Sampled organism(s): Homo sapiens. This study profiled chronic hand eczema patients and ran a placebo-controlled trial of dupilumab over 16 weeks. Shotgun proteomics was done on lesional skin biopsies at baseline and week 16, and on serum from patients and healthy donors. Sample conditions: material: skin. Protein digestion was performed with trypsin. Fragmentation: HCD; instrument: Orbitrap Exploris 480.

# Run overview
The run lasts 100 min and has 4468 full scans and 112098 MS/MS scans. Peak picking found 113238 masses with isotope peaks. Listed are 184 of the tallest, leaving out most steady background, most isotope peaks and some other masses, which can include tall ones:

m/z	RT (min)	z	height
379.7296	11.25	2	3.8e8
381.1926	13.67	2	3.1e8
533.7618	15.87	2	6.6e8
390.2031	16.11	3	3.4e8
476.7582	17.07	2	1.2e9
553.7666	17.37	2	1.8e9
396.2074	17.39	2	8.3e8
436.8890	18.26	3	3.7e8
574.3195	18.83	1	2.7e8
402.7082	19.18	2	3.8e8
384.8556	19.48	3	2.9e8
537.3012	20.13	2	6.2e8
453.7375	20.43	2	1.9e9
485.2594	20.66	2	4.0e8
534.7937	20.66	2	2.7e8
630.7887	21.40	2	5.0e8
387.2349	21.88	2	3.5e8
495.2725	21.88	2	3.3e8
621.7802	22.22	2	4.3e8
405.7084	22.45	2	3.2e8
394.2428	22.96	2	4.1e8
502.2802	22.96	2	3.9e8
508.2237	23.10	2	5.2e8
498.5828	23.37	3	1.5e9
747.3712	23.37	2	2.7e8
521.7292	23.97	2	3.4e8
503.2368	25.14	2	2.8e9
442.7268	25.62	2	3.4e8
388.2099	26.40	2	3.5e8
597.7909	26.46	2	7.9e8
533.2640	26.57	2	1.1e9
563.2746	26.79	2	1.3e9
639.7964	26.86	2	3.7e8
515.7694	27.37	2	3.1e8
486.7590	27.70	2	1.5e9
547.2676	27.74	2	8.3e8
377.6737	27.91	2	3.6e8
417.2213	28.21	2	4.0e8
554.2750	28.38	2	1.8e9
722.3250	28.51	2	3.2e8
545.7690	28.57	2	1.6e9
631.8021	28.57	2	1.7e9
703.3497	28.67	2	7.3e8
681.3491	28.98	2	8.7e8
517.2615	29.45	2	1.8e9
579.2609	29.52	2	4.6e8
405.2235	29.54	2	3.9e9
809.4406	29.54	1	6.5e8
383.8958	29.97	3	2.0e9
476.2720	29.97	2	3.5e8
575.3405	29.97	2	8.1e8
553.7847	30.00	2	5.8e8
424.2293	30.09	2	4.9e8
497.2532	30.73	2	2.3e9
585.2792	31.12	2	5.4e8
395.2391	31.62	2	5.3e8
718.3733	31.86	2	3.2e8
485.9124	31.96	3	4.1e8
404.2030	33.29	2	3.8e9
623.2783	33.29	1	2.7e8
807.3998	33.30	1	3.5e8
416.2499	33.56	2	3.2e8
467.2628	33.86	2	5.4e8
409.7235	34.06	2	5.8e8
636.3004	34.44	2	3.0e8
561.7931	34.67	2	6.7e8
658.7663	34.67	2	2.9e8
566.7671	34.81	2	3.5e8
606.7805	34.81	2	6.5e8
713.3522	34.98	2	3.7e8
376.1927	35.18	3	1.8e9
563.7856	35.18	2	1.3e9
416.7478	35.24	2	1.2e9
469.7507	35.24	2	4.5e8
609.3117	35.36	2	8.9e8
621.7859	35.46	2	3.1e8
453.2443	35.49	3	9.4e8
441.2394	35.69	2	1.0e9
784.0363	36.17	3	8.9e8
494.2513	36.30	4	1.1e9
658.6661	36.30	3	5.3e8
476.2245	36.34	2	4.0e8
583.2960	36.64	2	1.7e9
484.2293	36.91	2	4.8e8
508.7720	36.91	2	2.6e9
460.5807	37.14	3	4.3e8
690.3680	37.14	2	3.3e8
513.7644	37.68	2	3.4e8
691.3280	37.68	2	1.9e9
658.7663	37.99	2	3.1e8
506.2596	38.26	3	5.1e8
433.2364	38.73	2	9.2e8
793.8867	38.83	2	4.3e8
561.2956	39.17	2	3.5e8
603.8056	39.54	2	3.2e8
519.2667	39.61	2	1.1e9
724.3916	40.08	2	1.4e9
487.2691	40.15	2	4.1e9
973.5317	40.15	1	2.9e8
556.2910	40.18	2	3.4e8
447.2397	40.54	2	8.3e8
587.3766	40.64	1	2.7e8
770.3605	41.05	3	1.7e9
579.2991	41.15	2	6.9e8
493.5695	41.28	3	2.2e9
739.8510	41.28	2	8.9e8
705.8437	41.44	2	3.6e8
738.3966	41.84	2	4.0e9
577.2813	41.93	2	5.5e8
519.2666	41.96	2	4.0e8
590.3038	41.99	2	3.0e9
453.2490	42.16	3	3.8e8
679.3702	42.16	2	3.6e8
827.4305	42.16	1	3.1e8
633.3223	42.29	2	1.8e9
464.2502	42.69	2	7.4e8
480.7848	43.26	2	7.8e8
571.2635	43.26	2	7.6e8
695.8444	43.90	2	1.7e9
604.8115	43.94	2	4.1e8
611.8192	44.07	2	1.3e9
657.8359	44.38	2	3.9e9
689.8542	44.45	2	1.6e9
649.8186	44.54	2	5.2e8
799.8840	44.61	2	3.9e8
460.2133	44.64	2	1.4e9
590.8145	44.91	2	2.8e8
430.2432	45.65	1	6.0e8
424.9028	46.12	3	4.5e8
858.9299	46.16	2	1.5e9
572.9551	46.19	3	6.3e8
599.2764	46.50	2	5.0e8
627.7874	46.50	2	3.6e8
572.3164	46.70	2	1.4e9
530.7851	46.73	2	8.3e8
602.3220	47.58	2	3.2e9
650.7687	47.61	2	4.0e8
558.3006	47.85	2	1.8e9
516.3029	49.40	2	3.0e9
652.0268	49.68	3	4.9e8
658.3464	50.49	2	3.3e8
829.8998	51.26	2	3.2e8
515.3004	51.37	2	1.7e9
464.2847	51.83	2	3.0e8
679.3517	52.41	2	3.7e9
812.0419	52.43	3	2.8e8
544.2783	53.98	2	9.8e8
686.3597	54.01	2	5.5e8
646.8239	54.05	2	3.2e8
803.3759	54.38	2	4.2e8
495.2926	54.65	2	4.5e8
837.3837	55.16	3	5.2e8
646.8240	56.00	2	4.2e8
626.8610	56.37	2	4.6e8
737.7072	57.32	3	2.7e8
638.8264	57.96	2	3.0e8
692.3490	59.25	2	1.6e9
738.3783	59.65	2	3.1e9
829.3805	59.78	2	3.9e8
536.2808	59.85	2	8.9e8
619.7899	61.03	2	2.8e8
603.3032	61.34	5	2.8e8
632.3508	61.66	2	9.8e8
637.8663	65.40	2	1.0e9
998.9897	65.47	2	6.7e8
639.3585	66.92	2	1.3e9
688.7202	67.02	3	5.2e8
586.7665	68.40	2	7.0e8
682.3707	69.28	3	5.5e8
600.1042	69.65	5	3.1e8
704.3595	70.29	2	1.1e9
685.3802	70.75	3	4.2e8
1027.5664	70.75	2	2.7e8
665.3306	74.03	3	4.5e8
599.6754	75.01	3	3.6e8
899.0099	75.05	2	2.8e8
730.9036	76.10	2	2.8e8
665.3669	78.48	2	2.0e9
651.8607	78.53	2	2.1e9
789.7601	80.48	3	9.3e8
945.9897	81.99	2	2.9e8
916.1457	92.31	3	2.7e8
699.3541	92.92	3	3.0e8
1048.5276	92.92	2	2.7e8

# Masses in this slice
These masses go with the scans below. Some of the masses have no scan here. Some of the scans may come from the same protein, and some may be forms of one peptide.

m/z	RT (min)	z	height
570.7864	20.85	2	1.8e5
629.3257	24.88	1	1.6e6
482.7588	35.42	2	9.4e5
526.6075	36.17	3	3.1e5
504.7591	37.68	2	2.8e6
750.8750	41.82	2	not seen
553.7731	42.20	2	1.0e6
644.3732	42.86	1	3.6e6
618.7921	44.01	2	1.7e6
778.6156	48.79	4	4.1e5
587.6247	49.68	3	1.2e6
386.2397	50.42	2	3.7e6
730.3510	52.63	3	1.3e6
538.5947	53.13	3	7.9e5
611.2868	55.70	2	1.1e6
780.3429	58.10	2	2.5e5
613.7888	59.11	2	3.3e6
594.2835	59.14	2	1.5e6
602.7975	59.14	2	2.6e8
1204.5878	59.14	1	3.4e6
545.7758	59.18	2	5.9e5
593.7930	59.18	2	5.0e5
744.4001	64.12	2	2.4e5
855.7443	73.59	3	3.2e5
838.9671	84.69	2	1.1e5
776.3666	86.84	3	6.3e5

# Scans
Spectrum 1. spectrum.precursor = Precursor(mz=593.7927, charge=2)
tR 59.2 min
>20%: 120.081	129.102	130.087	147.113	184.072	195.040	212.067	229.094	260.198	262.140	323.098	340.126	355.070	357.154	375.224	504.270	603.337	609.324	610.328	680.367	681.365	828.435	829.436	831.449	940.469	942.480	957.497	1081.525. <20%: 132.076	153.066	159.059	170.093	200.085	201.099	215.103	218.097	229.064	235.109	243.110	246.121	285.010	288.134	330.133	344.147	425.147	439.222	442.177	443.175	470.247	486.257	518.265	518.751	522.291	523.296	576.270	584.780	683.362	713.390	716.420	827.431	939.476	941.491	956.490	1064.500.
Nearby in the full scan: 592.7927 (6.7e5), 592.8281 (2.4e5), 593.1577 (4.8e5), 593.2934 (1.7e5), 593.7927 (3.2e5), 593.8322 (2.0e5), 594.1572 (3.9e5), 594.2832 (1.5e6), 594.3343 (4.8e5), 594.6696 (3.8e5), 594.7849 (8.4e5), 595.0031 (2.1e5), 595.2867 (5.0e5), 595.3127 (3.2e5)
Peptide: unidentified

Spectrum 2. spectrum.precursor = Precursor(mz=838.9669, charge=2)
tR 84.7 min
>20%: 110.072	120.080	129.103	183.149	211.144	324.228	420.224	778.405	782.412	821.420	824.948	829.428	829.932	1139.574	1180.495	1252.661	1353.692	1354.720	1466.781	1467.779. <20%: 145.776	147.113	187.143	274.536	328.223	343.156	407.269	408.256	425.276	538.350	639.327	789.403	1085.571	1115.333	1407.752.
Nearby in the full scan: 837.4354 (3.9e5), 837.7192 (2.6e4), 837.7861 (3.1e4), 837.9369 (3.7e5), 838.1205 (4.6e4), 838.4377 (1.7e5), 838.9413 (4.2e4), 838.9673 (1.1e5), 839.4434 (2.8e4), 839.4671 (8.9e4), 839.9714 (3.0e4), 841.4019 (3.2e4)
Peptide: PLLTLGLDYTGISWK (prob. 0.90)
Assigned peaks:
ion	m/z
y1	147.113
y3	420.224
y10	1139.574
y11	1252.661
y12	1353.692
y13	1466.781
b2	211.144
b3	324.228
b4	425.276
y1-H2O	129.103
b4-H2O	407.269
a2	183.149
LLT internal	328.223
y13 iso1	1467.779

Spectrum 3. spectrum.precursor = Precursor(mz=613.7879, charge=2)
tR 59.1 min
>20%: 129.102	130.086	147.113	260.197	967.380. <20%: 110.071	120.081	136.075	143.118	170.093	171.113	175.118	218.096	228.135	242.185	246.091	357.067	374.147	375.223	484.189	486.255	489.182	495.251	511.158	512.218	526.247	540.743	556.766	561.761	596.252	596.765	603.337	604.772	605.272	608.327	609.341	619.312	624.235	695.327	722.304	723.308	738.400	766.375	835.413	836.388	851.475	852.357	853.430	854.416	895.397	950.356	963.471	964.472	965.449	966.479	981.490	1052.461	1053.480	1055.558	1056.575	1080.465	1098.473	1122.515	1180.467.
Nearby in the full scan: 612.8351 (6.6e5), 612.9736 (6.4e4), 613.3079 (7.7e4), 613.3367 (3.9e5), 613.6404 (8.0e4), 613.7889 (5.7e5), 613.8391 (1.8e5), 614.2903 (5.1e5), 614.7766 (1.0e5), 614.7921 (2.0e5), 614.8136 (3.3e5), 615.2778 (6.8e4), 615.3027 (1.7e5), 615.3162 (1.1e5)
Peptide: NMQDLVEDLK and a sodium ion in place of a proton (+21.982 Da), position not fixed by the fragments (prob. 0.90)
Assigned peaks:
ion	m/z
y1	147.113
y2	260.197
y3	375.223
y5	603.337
y7	853.430
y8	981.490
y9²⁺	556.766
b2	246.091
b3	374.147
b4	511.158
b5	624.235
b6	723.308
b7	852.357
b8	967.380
b9	1080.465
y1-H2O	129.102
y1-NH3	130.086
y2-H2O	242.185
y4-H2O	486.255
y7-H2O	835.413
y8-H2O	963.471
y8-NH3	964.472
b8-NH3	950.356
a2	218.096
a5	596.252
precursor-NH3²⁺	605.272

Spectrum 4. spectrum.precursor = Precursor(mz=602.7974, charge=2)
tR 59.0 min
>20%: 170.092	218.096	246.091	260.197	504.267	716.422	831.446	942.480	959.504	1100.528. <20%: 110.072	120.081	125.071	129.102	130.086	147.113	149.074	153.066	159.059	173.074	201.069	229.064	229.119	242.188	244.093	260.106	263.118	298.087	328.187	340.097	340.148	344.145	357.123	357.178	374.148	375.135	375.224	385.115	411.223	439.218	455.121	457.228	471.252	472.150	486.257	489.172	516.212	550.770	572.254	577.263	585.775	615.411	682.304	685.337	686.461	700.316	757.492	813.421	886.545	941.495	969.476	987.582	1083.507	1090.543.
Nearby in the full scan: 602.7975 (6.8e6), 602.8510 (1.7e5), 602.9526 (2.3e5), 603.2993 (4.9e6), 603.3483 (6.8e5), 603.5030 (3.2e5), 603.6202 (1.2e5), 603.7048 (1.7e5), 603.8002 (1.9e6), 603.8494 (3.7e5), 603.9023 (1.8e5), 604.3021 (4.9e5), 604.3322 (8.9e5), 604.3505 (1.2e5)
Relative to scan 3, this peptide measures about 21.98 Da lighter. Recurring here: scan 3's b2, b3, y1, y2 and y3. Moved by the same mass: that scan's b4 to 489.172, y7 to 831.446, y8 to 959.504.
Peptide: NMQDLVEDLK (prob. 0.99)
Assigned peaks:
ion	m/z
y1	147.113
y2	260.197
y3	375.224
y4	504.267
y6	716.422
y7	831.446
y8	959.504
y9	1090.543
b2	246.091
b3	374.148
b4	489.172
y1-H2O	129.102
y1-NH3	130.086
y2-H2O	242.188
y4-H2O	486.257
y8-H2O	941.495
y8-NH3	942.480
y8-H2O²⁺	471.252
b2-NH3	229.064
b3-NH3	357.123
b4-NH3	472.150
a2	218.096
DL internal	229.119
QD internal	244.093
MQ internal	260.106
DLV internal	328.187
VED internal	344.145
QDL internal	357.178
MQD internal	375.135
DLVE internal	457.228

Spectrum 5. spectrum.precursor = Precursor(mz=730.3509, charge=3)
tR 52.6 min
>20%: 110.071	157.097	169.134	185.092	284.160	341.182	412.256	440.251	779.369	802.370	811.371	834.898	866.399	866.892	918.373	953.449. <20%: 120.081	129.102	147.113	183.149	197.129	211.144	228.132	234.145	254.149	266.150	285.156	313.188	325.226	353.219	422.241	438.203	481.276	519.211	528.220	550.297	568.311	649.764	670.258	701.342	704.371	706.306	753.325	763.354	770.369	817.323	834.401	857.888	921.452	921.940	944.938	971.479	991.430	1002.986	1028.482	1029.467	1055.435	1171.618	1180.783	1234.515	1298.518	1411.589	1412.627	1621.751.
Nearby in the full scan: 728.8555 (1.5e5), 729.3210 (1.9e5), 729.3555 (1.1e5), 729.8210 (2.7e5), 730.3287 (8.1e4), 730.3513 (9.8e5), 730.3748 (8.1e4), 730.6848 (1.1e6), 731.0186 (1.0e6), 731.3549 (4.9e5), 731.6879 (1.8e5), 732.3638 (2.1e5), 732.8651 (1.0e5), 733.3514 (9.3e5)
Peptide: no peptide assigned

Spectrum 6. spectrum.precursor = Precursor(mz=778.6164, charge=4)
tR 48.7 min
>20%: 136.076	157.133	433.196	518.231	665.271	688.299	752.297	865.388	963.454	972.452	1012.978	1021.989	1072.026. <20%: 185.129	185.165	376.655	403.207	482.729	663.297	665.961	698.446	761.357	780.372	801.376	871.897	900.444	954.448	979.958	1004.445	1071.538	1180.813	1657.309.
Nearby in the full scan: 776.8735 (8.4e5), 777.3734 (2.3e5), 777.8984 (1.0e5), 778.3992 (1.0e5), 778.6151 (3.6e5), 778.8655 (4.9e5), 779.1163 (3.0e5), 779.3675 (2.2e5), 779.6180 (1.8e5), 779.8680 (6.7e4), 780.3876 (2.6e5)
Peptide: C(+57.02)LYEGETAQIQSHISDTSIILSM(+15.99)DNNR (prob. 0.60)
Assigned peaks:
ion	m/z
y3	403.207
y4	518.231
y5	665.271
y6²⁺	376.655
y7	865.388
y7²⁺	433.196
b6	752.297
imm. Y	136.076

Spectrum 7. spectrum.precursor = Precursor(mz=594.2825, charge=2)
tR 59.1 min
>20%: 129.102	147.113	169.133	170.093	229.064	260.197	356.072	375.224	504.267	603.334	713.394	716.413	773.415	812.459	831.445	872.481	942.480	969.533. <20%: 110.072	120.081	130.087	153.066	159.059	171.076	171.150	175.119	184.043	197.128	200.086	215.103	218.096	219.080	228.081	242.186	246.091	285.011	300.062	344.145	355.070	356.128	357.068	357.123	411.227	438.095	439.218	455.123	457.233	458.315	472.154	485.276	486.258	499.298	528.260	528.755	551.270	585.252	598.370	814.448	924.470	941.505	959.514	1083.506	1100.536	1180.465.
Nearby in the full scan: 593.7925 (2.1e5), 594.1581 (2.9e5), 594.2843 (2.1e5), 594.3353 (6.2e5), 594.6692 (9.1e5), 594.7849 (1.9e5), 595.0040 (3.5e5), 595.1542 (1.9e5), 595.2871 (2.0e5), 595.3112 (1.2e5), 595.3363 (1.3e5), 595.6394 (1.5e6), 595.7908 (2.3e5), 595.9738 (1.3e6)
Compared with scan 4, this peptide measures about 17.03 Da lighter. Shared peaks include scan 4's b2, y1, y2, y3, y4, y6 and y7. Shifted by that mass: scan 4's b3 to 357.123, b4 to 472.154, y8 to 942.480.
Peptide: NMQ(-17.03)DLVEDLK (prob. 0.60); else N(-17.03)MQDLVEDLK (prob. 0.15)
The peaks do not settle the modification site.
Assigned peaks (top candidate):
ion	m/z
y1	147.113
y2	260.197
y3	375.224
y4	504.267
y5	603.334
y6	716.413
y7	831.445
y8	942.480
b2	246.091
b3	357.123
b4	472.154
y1-H2O	129.102
y1-NH3	130.087
y2-H2O	242.186
y4-H2O	486.258
y8-H2O	924.470
y9-H2O²⁺	528.260
y9-NH3²⁺	528.755
b2-H2O	228.081
b2-NH3	229.064
b4-NH3	455.123
a2	218.096
VED internal	344.145
Q(-17.03)DLV internal	439.218
DLVE internal	457.233

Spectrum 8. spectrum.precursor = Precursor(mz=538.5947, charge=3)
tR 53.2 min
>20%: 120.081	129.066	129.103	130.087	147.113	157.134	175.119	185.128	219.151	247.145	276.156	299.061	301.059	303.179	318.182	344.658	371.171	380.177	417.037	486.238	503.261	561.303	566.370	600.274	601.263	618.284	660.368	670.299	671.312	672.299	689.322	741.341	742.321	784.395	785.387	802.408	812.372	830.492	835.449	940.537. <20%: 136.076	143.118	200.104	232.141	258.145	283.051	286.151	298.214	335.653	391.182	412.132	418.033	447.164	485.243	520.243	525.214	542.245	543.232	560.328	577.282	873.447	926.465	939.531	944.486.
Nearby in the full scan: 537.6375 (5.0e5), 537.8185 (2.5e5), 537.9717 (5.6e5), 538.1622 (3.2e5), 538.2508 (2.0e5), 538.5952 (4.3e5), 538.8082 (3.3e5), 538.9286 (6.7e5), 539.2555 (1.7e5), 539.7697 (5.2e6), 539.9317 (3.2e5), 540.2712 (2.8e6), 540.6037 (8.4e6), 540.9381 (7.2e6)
Peptide: QC(+57.02)AS(-18.01)LQAAIADAEQR (prob. 0.85)
Assigned peaks:
ion	m/z
y1	175.119
y2	303.179
y4	503.261
y5	618.284
y6	689.322
y7	802.408
y8	873.447
y9	944.486
b5	542.245
b6	670.299
b7	741.341
b8	812.372
y2-NH3	286.151
y4-H2O	485.243
y4-NH3	486.238
y5-H2O	600.274
y5-NH3	601.263
y6-H2O	671.312
y6-NH3	672.299
y7-H2O	784.395
y7-NH3	785.387
y9-H2O	926.465
b4-NH3	412.132
b5-NH3	525.214
AI-CO internal	157.134
AI internal	185.128
QA internal	200.104

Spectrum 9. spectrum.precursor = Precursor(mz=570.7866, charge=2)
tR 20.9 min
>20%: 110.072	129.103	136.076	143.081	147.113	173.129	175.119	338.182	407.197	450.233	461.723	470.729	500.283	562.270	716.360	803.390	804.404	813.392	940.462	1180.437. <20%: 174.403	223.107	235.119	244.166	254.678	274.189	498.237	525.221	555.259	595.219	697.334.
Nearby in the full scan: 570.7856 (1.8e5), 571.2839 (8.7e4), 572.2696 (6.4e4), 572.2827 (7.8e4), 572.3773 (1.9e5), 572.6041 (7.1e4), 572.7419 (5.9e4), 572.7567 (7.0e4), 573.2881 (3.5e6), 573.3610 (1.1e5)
Peptide: TVHSSEPEVR (prob. 0.99)
Assigned peaks:
ion	m/z
y1	175.119
y2	274.189
y4	500.283
y6	716.360
y7	803.390
y8²⁺	470.729
b3	338.182
y8-H2O²⁺	461.723
a2	173.129
precursor-NH3²⁺	562.270
imm. H	110.072

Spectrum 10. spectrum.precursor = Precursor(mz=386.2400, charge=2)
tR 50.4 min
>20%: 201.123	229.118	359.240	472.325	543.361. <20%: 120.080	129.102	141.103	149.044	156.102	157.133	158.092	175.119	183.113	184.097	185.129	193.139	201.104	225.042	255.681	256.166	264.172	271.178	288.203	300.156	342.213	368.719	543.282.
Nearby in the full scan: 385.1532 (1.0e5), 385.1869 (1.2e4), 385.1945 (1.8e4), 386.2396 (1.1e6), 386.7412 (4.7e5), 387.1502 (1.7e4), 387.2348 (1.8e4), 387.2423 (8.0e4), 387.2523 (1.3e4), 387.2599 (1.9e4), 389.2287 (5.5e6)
Peptide: DLALAIR (prob. 0.80)
Assigned peaks:
ion	m/z
y1	175.119
y2	288.203
y3	359.240
y4	472.325
y5	543.361
b2	229.118
b3	300.156
y1-NH3	158.092
y2-NH3	271.178
y3-NH3	342.213
a2	201.123
LA-CO internal	157.133
LA internal	185.129
ALA internal	256.166

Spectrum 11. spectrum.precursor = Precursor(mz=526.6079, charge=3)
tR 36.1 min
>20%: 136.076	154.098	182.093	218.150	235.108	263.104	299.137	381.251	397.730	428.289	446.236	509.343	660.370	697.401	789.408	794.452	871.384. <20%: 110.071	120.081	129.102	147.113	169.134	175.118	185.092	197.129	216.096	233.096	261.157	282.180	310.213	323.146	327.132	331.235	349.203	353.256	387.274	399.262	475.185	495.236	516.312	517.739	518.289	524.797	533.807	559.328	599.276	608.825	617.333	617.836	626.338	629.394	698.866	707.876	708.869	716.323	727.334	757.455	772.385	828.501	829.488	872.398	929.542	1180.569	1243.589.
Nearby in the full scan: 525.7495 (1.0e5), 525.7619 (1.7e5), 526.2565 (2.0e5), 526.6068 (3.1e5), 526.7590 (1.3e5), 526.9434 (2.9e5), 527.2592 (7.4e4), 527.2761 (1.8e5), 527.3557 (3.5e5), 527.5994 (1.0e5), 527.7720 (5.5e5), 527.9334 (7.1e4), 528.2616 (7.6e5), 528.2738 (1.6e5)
Peptide: YYANHTAQIEIVR (prob. 0.99)
Assigned peaks:
ion	m/z
y1	175.118
y3	387.274
y4	516.312
y5	629.394
y6	757.455
y7	828.501
y8	929.542
y9²⁺	533.807
y11²⁺	626.338
y12²⁺	707.876
b2	327.132
y9-H2O²⁺	524.797
y11-H2O²⁺	617.333
y11-NH3²⁺	617.836
y12-H2O²⁺	698.866
a2	299.137
precursor²⁺	789.408
ANH internal	323.146
imm. H	110.071
imm. Y	136.076

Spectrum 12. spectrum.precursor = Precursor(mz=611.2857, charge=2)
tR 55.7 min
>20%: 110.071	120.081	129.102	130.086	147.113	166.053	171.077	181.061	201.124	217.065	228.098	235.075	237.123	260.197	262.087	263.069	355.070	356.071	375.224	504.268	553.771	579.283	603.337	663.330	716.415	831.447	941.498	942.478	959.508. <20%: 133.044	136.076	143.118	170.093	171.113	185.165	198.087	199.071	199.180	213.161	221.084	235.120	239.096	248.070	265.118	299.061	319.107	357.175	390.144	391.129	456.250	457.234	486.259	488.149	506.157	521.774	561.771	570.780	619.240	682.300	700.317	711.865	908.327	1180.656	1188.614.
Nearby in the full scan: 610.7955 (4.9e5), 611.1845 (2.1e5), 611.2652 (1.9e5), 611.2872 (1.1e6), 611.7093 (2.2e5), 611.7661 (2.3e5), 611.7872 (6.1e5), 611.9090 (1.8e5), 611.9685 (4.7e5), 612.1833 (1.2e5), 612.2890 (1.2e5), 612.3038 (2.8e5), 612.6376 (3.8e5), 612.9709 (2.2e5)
Relative to scan 4, this peptide measures about 16.98 Da heavier. The peaks in common include that scan's y1, y2, y3, y4, y6, y7 and y8. Moved by the same mass: scan 4's b2 to 263.069, b3 to 391.129, b4 to 506.157.
Peptide: N(+0.98)M(+15.99)QDLVEDLK (prob. 0.99)
Assigned peaks:
ion	m/z
y1	147.113
y2	260.197
y3	375.224
y4	504.268
y5	603.337
y6	716.415
y7	831.447
y8	959.508
y9²⁺	553.771
b2	263.069
b3	391.129
b4	506.157
b5	619.240
y1-H2O	129.102
y1-NH3	130.086
y4-H2O	486.259
y8-H2O	941.498
y8-NH3	942.478
y9-CH4SO²⁺	521.774
b2-CH4SO	199.071
b4-H2O	488.149
a2	235.075
LV-CO internal	185.165
LV internal	213.161
QDL internal	357.175

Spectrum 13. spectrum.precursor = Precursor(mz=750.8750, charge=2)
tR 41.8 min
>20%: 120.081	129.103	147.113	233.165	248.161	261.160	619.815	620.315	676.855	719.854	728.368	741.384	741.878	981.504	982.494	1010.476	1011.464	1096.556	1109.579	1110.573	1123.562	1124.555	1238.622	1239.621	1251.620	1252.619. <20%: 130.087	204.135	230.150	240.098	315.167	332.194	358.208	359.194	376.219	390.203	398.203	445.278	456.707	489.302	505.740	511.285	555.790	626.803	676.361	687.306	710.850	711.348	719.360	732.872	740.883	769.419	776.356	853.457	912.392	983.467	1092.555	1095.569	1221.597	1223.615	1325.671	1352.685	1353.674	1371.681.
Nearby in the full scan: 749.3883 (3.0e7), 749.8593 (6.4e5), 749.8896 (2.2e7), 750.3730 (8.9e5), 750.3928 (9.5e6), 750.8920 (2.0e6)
Peptide: FLEQQNKVLDTK and a potassium ion in place of a proton (+37.956 Da), position not fixed by the fragments (prob. 0.90)
Assigned peaks:
ion	m/z
y1	147.113
y2	248.161
y11	1353.674
b2	261.160
b3	390.203
y1-H2O	129.103
y1-NH3	130.087
y2-H2O	230.150
a2	233.165
precursor-H2O²⁺	741.878
imm. F	120.081

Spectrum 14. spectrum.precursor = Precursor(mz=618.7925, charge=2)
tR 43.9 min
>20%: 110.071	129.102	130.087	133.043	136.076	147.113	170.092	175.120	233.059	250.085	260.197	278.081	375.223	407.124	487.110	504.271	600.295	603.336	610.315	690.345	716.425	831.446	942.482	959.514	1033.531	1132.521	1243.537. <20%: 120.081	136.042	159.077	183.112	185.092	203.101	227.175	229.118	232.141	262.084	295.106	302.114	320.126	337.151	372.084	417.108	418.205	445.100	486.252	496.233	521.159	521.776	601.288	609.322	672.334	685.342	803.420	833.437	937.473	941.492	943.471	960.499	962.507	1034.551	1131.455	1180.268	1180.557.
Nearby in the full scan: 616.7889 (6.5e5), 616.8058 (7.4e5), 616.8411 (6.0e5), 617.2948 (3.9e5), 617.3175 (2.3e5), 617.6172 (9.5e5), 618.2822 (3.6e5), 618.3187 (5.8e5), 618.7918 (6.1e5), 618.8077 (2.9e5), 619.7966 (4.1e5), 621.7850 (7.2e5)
Against scan 4, the neutral mass is about 31.99 Da heavier. Shared peaks include that scan's y1, y2, y3, y4, y6, y7 and y8. Shifted by that mass: scan 4's b2 to 278.081, b4 to 521.159.
Peptide: NM(+31.99)QDLVEDLK (prob. 0.85)
Assigned peaks:
ion	m/z
y1	147.113
y2	260.197
y3	375.223
y4	504.271
y5	603.336
y6	716.425
y7	831.446
y8	959.514
b2	278.081
b4	521.159
y1-H2O	129.102
y1-NH3	130.087
y4-H2O	486.252
y8-H2O	941.492
y8-NH3	942.482
a2	250.085
DL internal	229.118
M(+31.99)QD internal	407.124

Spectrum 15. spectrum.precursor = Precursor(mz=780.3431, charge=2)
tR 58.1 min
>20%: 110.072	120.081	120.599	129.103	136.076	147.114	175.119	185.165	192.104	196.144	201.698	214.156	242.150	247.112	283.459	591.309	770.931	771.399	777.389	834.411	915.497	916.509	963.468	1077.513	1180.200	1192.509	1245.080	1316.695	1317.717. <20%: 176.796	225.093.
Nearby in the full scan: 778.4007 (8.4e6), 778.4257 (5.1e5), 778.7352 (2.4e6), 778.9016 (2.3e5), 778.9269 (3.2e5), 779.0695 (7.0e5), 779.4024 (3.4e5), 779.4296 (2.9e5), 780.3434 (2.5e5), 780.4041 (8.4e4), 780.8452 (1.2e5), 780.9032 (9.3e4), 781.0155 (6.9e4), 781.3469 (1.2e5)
Peptide: FGYDNEGWSSLER (prob. 0.99)
Assigned peaks:
ion	m/z
y1	175.119
y5	591.309
y6	777.389
y7	834.411
y8	963.468
y9	1077.513
y10	1192.509
imm. F	120.081
imm. Y	136.076

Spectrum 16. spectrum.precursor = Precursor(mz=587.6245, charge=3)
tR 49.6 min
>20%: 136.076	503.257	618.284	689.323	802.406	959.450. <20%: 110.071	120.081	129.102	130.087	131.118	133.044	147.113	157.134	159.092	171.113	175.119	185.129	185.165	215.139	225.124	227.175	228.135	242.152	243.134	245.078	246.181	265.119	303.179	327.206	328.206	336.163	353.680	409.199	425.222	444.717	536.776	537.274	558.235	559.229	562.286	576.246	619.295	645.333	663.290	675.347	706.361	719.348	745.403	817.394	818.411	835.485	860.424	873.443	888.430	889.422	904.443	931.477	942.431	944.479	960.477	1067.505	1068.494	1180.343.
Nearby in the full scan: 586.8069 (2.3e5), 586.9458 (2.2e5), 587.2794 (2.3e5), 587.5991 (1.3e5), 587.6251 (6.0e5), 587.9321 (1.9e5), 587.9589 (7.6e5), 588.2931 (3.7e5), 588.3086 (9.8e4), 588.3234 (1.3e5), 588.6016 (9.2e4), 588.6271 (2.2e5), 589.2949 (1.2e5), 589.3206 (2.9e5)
Compared with scan 8, the neutral mass is about 147.09 Da heavier. Recurring here: scan 8's y1, y2, y4, y5, y7, y8 and y9. Shifted by that mass: scan 8's b5 to 689.323 (b6 here), b6 to 817.394 (b7 here), b7 to 888.430 (b8 here), b8 to 959.450 (b9 here).
Peptide: KQ(+0.98)C(+57.02)ASLQAAIADAEQR (prob. 0.95)
Assigned peaks:
ion	m/z
y1	175.119
y2	303.179
y4	503.257
y5	618.284
y7	802.406
y8	873.443
y9	944.479
b5	576.246
b6	689.323
b7	817.394
b7²⁺	409.199
b8	888.430
b8²⁺	444.717
b9	959.450
b10²⁺	536.776
b5-H2O	558.235
b6-H2O²⁺	336.163
b9-NH3	942.431
AI-CO internal	157.134
AI internal	185.129
LQ internal	242.152
AAIA internal	327.206
imm. C(cam)	133.044
b10²⁺ iso1	537.274

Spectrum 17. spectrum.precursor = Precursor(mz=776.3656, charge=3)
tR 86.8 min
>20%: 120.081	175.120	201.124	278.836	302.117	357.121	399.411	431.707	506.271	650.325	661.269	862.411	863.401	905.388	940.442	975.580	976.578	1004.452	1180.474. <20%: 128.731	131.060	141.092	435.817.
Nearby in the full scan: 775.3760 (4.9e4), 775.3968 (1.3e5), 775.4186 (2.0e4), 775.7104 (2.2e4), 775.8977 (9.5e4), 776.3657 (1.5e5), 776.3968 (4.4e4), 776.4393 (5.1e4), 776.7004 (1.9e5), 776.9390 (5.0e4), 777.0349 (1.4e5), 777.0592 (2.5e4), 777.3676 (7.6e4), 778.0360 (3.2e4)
Peptide: P(+15.99)GMPFDLMVFVTNPDGSPAYR (prob. 0.75); else PGM(+15.99)PFDLMVFVTNPDGSPAYR (prob. 0.15)
The peaks do not settle the modification site.
Assigned peaks (top candidate):
ion	m/z
y1	175.120
y4	506.271
y6	650.325
y8	862.411
y8²⁺	431.707
b3	302.117
b6	661.269
b8	905.388
b9	1004.452
VT internal	201.124
imm. F	120.081

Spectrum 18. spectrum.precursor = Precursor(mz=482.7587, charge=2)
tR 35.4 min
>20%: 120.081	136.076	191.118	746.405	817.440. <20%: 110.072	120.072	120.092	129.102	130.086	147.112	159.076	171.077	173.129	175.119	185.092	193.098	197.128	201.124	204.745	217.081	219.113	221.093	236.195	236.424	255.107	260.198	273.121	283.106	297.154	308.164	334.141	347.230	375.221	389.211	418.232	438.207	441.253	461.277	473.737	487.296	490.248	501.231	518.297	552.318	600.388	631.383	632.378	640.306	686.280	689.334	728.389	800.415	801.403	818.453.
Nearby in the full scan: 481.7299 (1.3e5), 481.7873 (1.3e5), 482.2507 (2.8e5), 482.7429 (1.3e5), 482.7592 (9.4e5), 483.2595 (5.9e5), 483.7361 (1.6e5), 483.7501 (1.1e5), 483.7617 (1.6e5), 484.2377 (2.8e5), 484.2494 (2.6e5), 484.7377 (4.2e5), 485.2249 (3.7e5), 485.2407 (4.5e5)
Peptide: FADIGNTVK (prob. 0.99)
Assigned peaks:
ion	m/z
y1	147.112
y3	347.230
y4	461.277
y5	518.297
y6	631.383
y7	746.405
y8	817.440
b2	219.113
b3	334.141
y1-H2O	129.102
y1-NH3	130.086
y7-H2O	728.389
y8-NH3	800.415
a2	191.118
TV-CO internal	173.129
TV internal	201.124
GNT-H2O internal	255.107
GNT internal	273.121
imm. F	120.081

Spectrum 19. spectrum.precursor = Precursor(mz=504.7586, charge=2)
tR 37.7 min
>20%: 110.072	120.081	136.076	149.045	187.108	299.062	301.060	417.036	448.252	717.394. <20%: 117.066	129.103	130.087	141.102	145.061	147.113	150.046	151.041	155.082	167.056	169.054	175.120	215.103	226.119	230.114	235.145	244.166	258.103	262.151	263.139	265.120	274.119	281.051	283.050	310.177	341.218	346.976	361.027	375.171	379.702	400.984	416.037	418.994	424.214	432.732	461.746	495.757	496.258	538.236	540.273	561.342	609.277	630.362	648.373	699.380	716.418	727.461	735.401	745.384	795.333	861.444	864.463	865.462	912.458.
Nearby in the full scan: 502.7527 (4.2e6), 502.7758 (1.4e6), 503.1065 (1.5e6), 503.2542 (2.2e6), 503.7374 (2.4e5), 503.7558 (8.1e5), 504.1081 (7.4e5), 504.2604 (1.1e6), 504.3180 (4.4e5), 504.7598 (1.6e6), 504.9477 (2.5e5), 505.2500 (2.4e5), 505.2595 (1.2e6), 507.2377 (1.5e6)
Peptide: SGFS(-18.01)SISVSR (prob. 0.45); else SGFSS(-18.01)ISVSR (prob. 0.35)
The peaks do not settle the modification site.
Assigned peaks (top candidate):
ion	m/z
y1	175.120
y2	262.151
y4	448.252
y5	561.342
y6	648.373
y7	717.394
y8	864.463
y8²⁺	432.732
b2	145.061
y6-H2O	630.362
y7-H2O	699.380
y8-NH3²⁺	424.214
b3-H2O	274.119
a2	117.066
precursor-H2O²⁺	495.757
imm. F	120.081
y8 iso1	865.462

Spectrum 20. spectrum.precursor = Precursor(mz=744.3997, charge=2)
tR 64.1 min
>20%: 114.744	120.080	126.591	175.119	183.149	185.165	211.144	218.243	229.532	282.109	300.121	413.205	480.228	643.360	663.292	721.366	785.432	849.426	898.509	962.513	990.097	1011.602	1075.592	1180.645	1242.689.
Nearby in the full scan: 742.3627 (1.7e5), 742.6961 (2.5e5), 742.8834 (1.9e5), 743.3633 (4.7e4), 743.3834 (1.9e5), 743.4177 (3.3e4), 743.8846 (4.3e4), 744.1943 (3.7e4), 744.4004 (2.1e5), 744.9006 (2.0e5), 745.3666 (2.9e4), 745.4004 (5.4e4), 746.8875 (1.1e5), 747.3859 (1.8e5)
Peptide: DSPLLLQQISAM(+15.99)R (prob. 0.99)
Assigned peaks:
ion	m/z
y1	175.119
y4	480.228
y6	721.366
y7	849.426
y8	962.513
y9	1075.592
y11²⁺	643.360
b3	300.121
b4	413.205
y7-CH4SO	785.432
y8-CH4SO	898.509
y9-CH4SO	1011.602
b3-H2O	282.109
PL-CO internal	183.149
PL internal	211.144

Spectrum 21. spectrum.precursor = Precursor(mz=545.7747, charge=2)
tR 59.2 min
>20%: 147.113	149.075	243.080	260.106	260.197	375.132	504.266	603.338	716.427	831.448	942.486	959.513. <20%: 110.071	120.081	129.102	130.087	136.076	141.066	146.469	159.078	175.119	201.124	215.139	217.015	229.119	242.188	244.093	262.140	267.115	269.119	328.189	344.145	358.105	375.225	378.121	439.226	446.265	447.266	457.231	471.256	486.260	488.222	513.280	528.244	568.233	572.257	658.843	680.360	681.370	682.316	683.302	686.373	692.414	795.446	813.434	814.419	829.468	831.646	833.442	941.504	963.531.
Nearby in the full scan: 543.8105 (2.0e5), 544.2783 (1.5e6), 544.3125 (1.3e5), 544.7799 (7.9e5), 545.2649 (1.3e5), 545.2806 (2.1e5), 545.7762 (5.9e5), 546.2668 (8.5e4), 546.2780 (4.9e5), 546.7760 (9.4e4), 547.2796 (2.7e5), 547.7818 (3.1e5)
Compared with scan 4, the neutral mass is about 114.05 Da lighter. Shared peaks include that scan's y1, y2, y3, y4, y6, y7 and y8. Shifted by that mass: scan 4's b3 to 260.106 (b2 here), b4 to 375.132 (b3 here).
Peptide: MQDLVEDLK (prob. 0.99)
Assigned peaks:
ion	m/z
y1	147.113
y2	260.197
y3	375.225
y4	504.266
y5	603.338
y6	716.427
y7	831.448
y8	959.513
b2	260.106
b3	375.132
b4	488.222
y1-H2O	129.102
y1-NH3	130.087
y2-H2O	242.188
y4-H2O	486.260
y7-H2O	813.434
y7-NH3	814.419
y8-H2O	941.504
y8-NH3	942.486
y8-H2O²⁺	471.256
b2-NH3	243.080
b3-NH3	358.105
DL-CO internal	201.124
DL internal	229.119
QD internal	244.093
DLV internal	328.189
VED internal	344.145
DLVE internal	457.231

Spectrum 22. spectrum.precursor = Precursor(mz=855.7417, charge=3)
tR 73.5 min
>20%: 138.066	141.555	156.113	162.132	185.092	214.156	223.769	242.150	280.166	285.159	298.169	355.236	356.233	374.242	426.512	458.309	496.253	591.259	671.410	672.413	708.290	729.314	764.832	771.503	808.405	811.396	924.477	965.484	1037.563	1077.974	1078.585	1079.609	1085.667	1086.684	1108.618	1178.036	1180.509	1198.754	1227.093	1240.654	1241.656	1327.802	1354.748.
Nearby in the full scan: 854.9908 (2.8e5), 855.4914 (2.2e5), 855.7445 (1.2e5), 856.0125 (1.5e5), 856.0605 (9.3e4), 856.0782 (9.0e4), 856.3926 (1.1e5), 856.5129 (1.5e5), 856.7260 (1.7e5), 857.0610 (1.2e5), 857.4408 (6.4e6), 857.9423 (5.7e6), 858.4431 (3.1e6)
Peptide: LPSISC(+57.02)PHEC(+57.02)FEAILSLDTGYR (prob. 0.90)
Assigned peaks:
ion	m/z
y4	496.253
y7	811.396
y8	924.477
y9	1037.563
y18²⁺	1077.974
y20²⁺	1178.036
b10²⁺	591.259
b12²⁺	729.314
b13²⁺	764.832
b3-H2O	280.166
Looks chimeric with: QILLYSATFPLSVQK/2 at m/z 854.49, with b2 242.150, b3 355.236, y3 374.242, y6 671.410, y11 1240.654

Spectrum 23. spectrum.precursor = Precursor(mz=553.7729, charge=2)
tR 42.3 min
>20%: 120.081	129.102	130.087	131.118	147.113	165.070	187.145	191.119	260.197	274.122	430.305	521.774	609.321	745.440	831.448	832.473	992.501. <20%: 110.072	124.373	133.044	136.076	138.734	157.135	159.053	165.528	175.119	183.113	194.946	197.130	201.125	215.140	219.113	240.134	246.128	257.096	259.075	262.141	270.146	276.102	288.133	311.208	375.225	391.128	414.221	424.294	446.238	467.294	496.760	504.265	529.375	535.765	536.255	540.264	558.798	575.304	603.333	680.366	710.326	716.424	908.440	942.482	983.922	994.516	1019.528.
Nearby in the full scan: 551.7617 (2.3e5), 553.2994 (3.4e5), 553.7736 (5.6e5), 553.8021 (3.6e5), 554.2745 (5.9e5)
Relative to scan 21, this peptide measures about 16.00 Da heavier. Shared peaks include that scan's y1, y2, y3, y4, y5, y6 and y7. Shifted by that mass: that scan's b2 to 276.102, b3 to 391.128.
Peptide: M(+15.99)QDLVEDLK (prob. 0.99)
Assigned peaks:
ion	m/z
y1	147.113
y2	260.197
y3	375.225
y4	504.265
y5	603.333
y6	716.424
y7	831.448
b2	276.102
b3	391.128
y1-H2O	129.102
y1-NH3	130.087
y8-NH3	942.482
b2-NH3	259.075
precursor-CH4SO²⁺	521.774

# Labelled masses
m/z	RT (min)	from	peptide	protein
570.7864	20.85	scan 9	TVHSSEPEVR	F11R
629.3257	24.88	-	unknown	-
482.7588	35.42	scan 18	FADIGNTVK	UMPS
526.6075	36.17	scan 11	YYANHTAQIEIVR	ITPR2
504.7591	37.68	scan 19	SGFS(-18.01)SISVSR (site uncertain)	KRT6C (or a close relative)
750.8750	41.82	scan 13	FLEQQNKVLDTK and a potassium ion in place of a proton (+37.956 Da), position not fixed by the fragments	KRT6C (or a close relative)
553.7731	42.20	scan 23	M(+15.99)QDLVEDLK	KRT6C (or a close relative)
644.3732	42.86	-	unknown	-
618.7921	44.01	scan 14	NM(+31.99)QDLVEDLK	KRT6C (or a close relative)
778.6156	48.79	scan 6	C(+57.02)LYEGETAQIQSHISDTSIILSM(+15.99)DNNR (uncertain)	KRT73 (or a close relative), if the peptide is right
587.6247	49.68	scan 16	KQ(+0.98)C(+57.02)ASLQAAIADAEQR	KRT6C (or a close relative)
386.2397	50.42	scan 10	DLALAIR (uncertain)	CAPG, if the peptide is right
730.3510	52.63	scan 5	unknown	-
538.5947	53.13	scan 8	QC(+57.02)AS(-18.01)LQAAIADAEQR	KRT6C (or a close relative)
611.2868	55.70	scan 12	N(+0.98)M(+15.99)QDLVEDLK	KRT6C (or a close relative)
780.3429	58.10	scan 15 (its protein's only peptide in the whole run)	FGYDNEGWSSLER	CWH43 (rests on one peptide)
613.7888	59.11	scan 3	NMQDLVEDLK with a sodium ion in place of a proton (+21.982 Da) (unlocalised)	KRT6C (or a close relative)
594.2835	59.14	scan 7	NMQ(-17.03)DLVEDLK (uncertain)	KRT6C (or a close relative), if the peptide is right
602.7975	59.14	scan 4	NMQDLVEDLK	KRT6C (or a close relative)
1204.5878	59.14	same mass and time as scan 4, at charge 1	NMQDLVEDLK	KRT6C (or a close relative)
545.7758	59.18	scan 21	MQDLVEDLK	KRT6C (or a close relative)
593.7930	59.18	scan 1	unknown	-
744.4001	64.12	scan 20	DSPLLLQQISAM(+15.99)R	DCTN1
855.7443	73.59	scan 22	LPSISC(+57.02)PHEC(+57.02)FEAILSLDTGYR	LYPD5
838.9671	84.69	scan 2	PLLTLGLDYTGISWK	XPNPEP1
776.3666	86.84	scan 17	P(+15.99)GMPFDLMVFVTNPDGSPAYR (site uncertain)	C3

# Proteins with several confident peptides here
- Scans 3, 4, 8, 12, 13, 14, 16, 19, 21 and 23: 6 peptides of Keratin, type II cytoskeletal 6C (KRT6C, P48668). These scans cover residues 31-40, 183-194, 241-250 and 400-415 of its 564 residues. 4 of the peptides could also come from a close relative. Scan 7 may belong here too.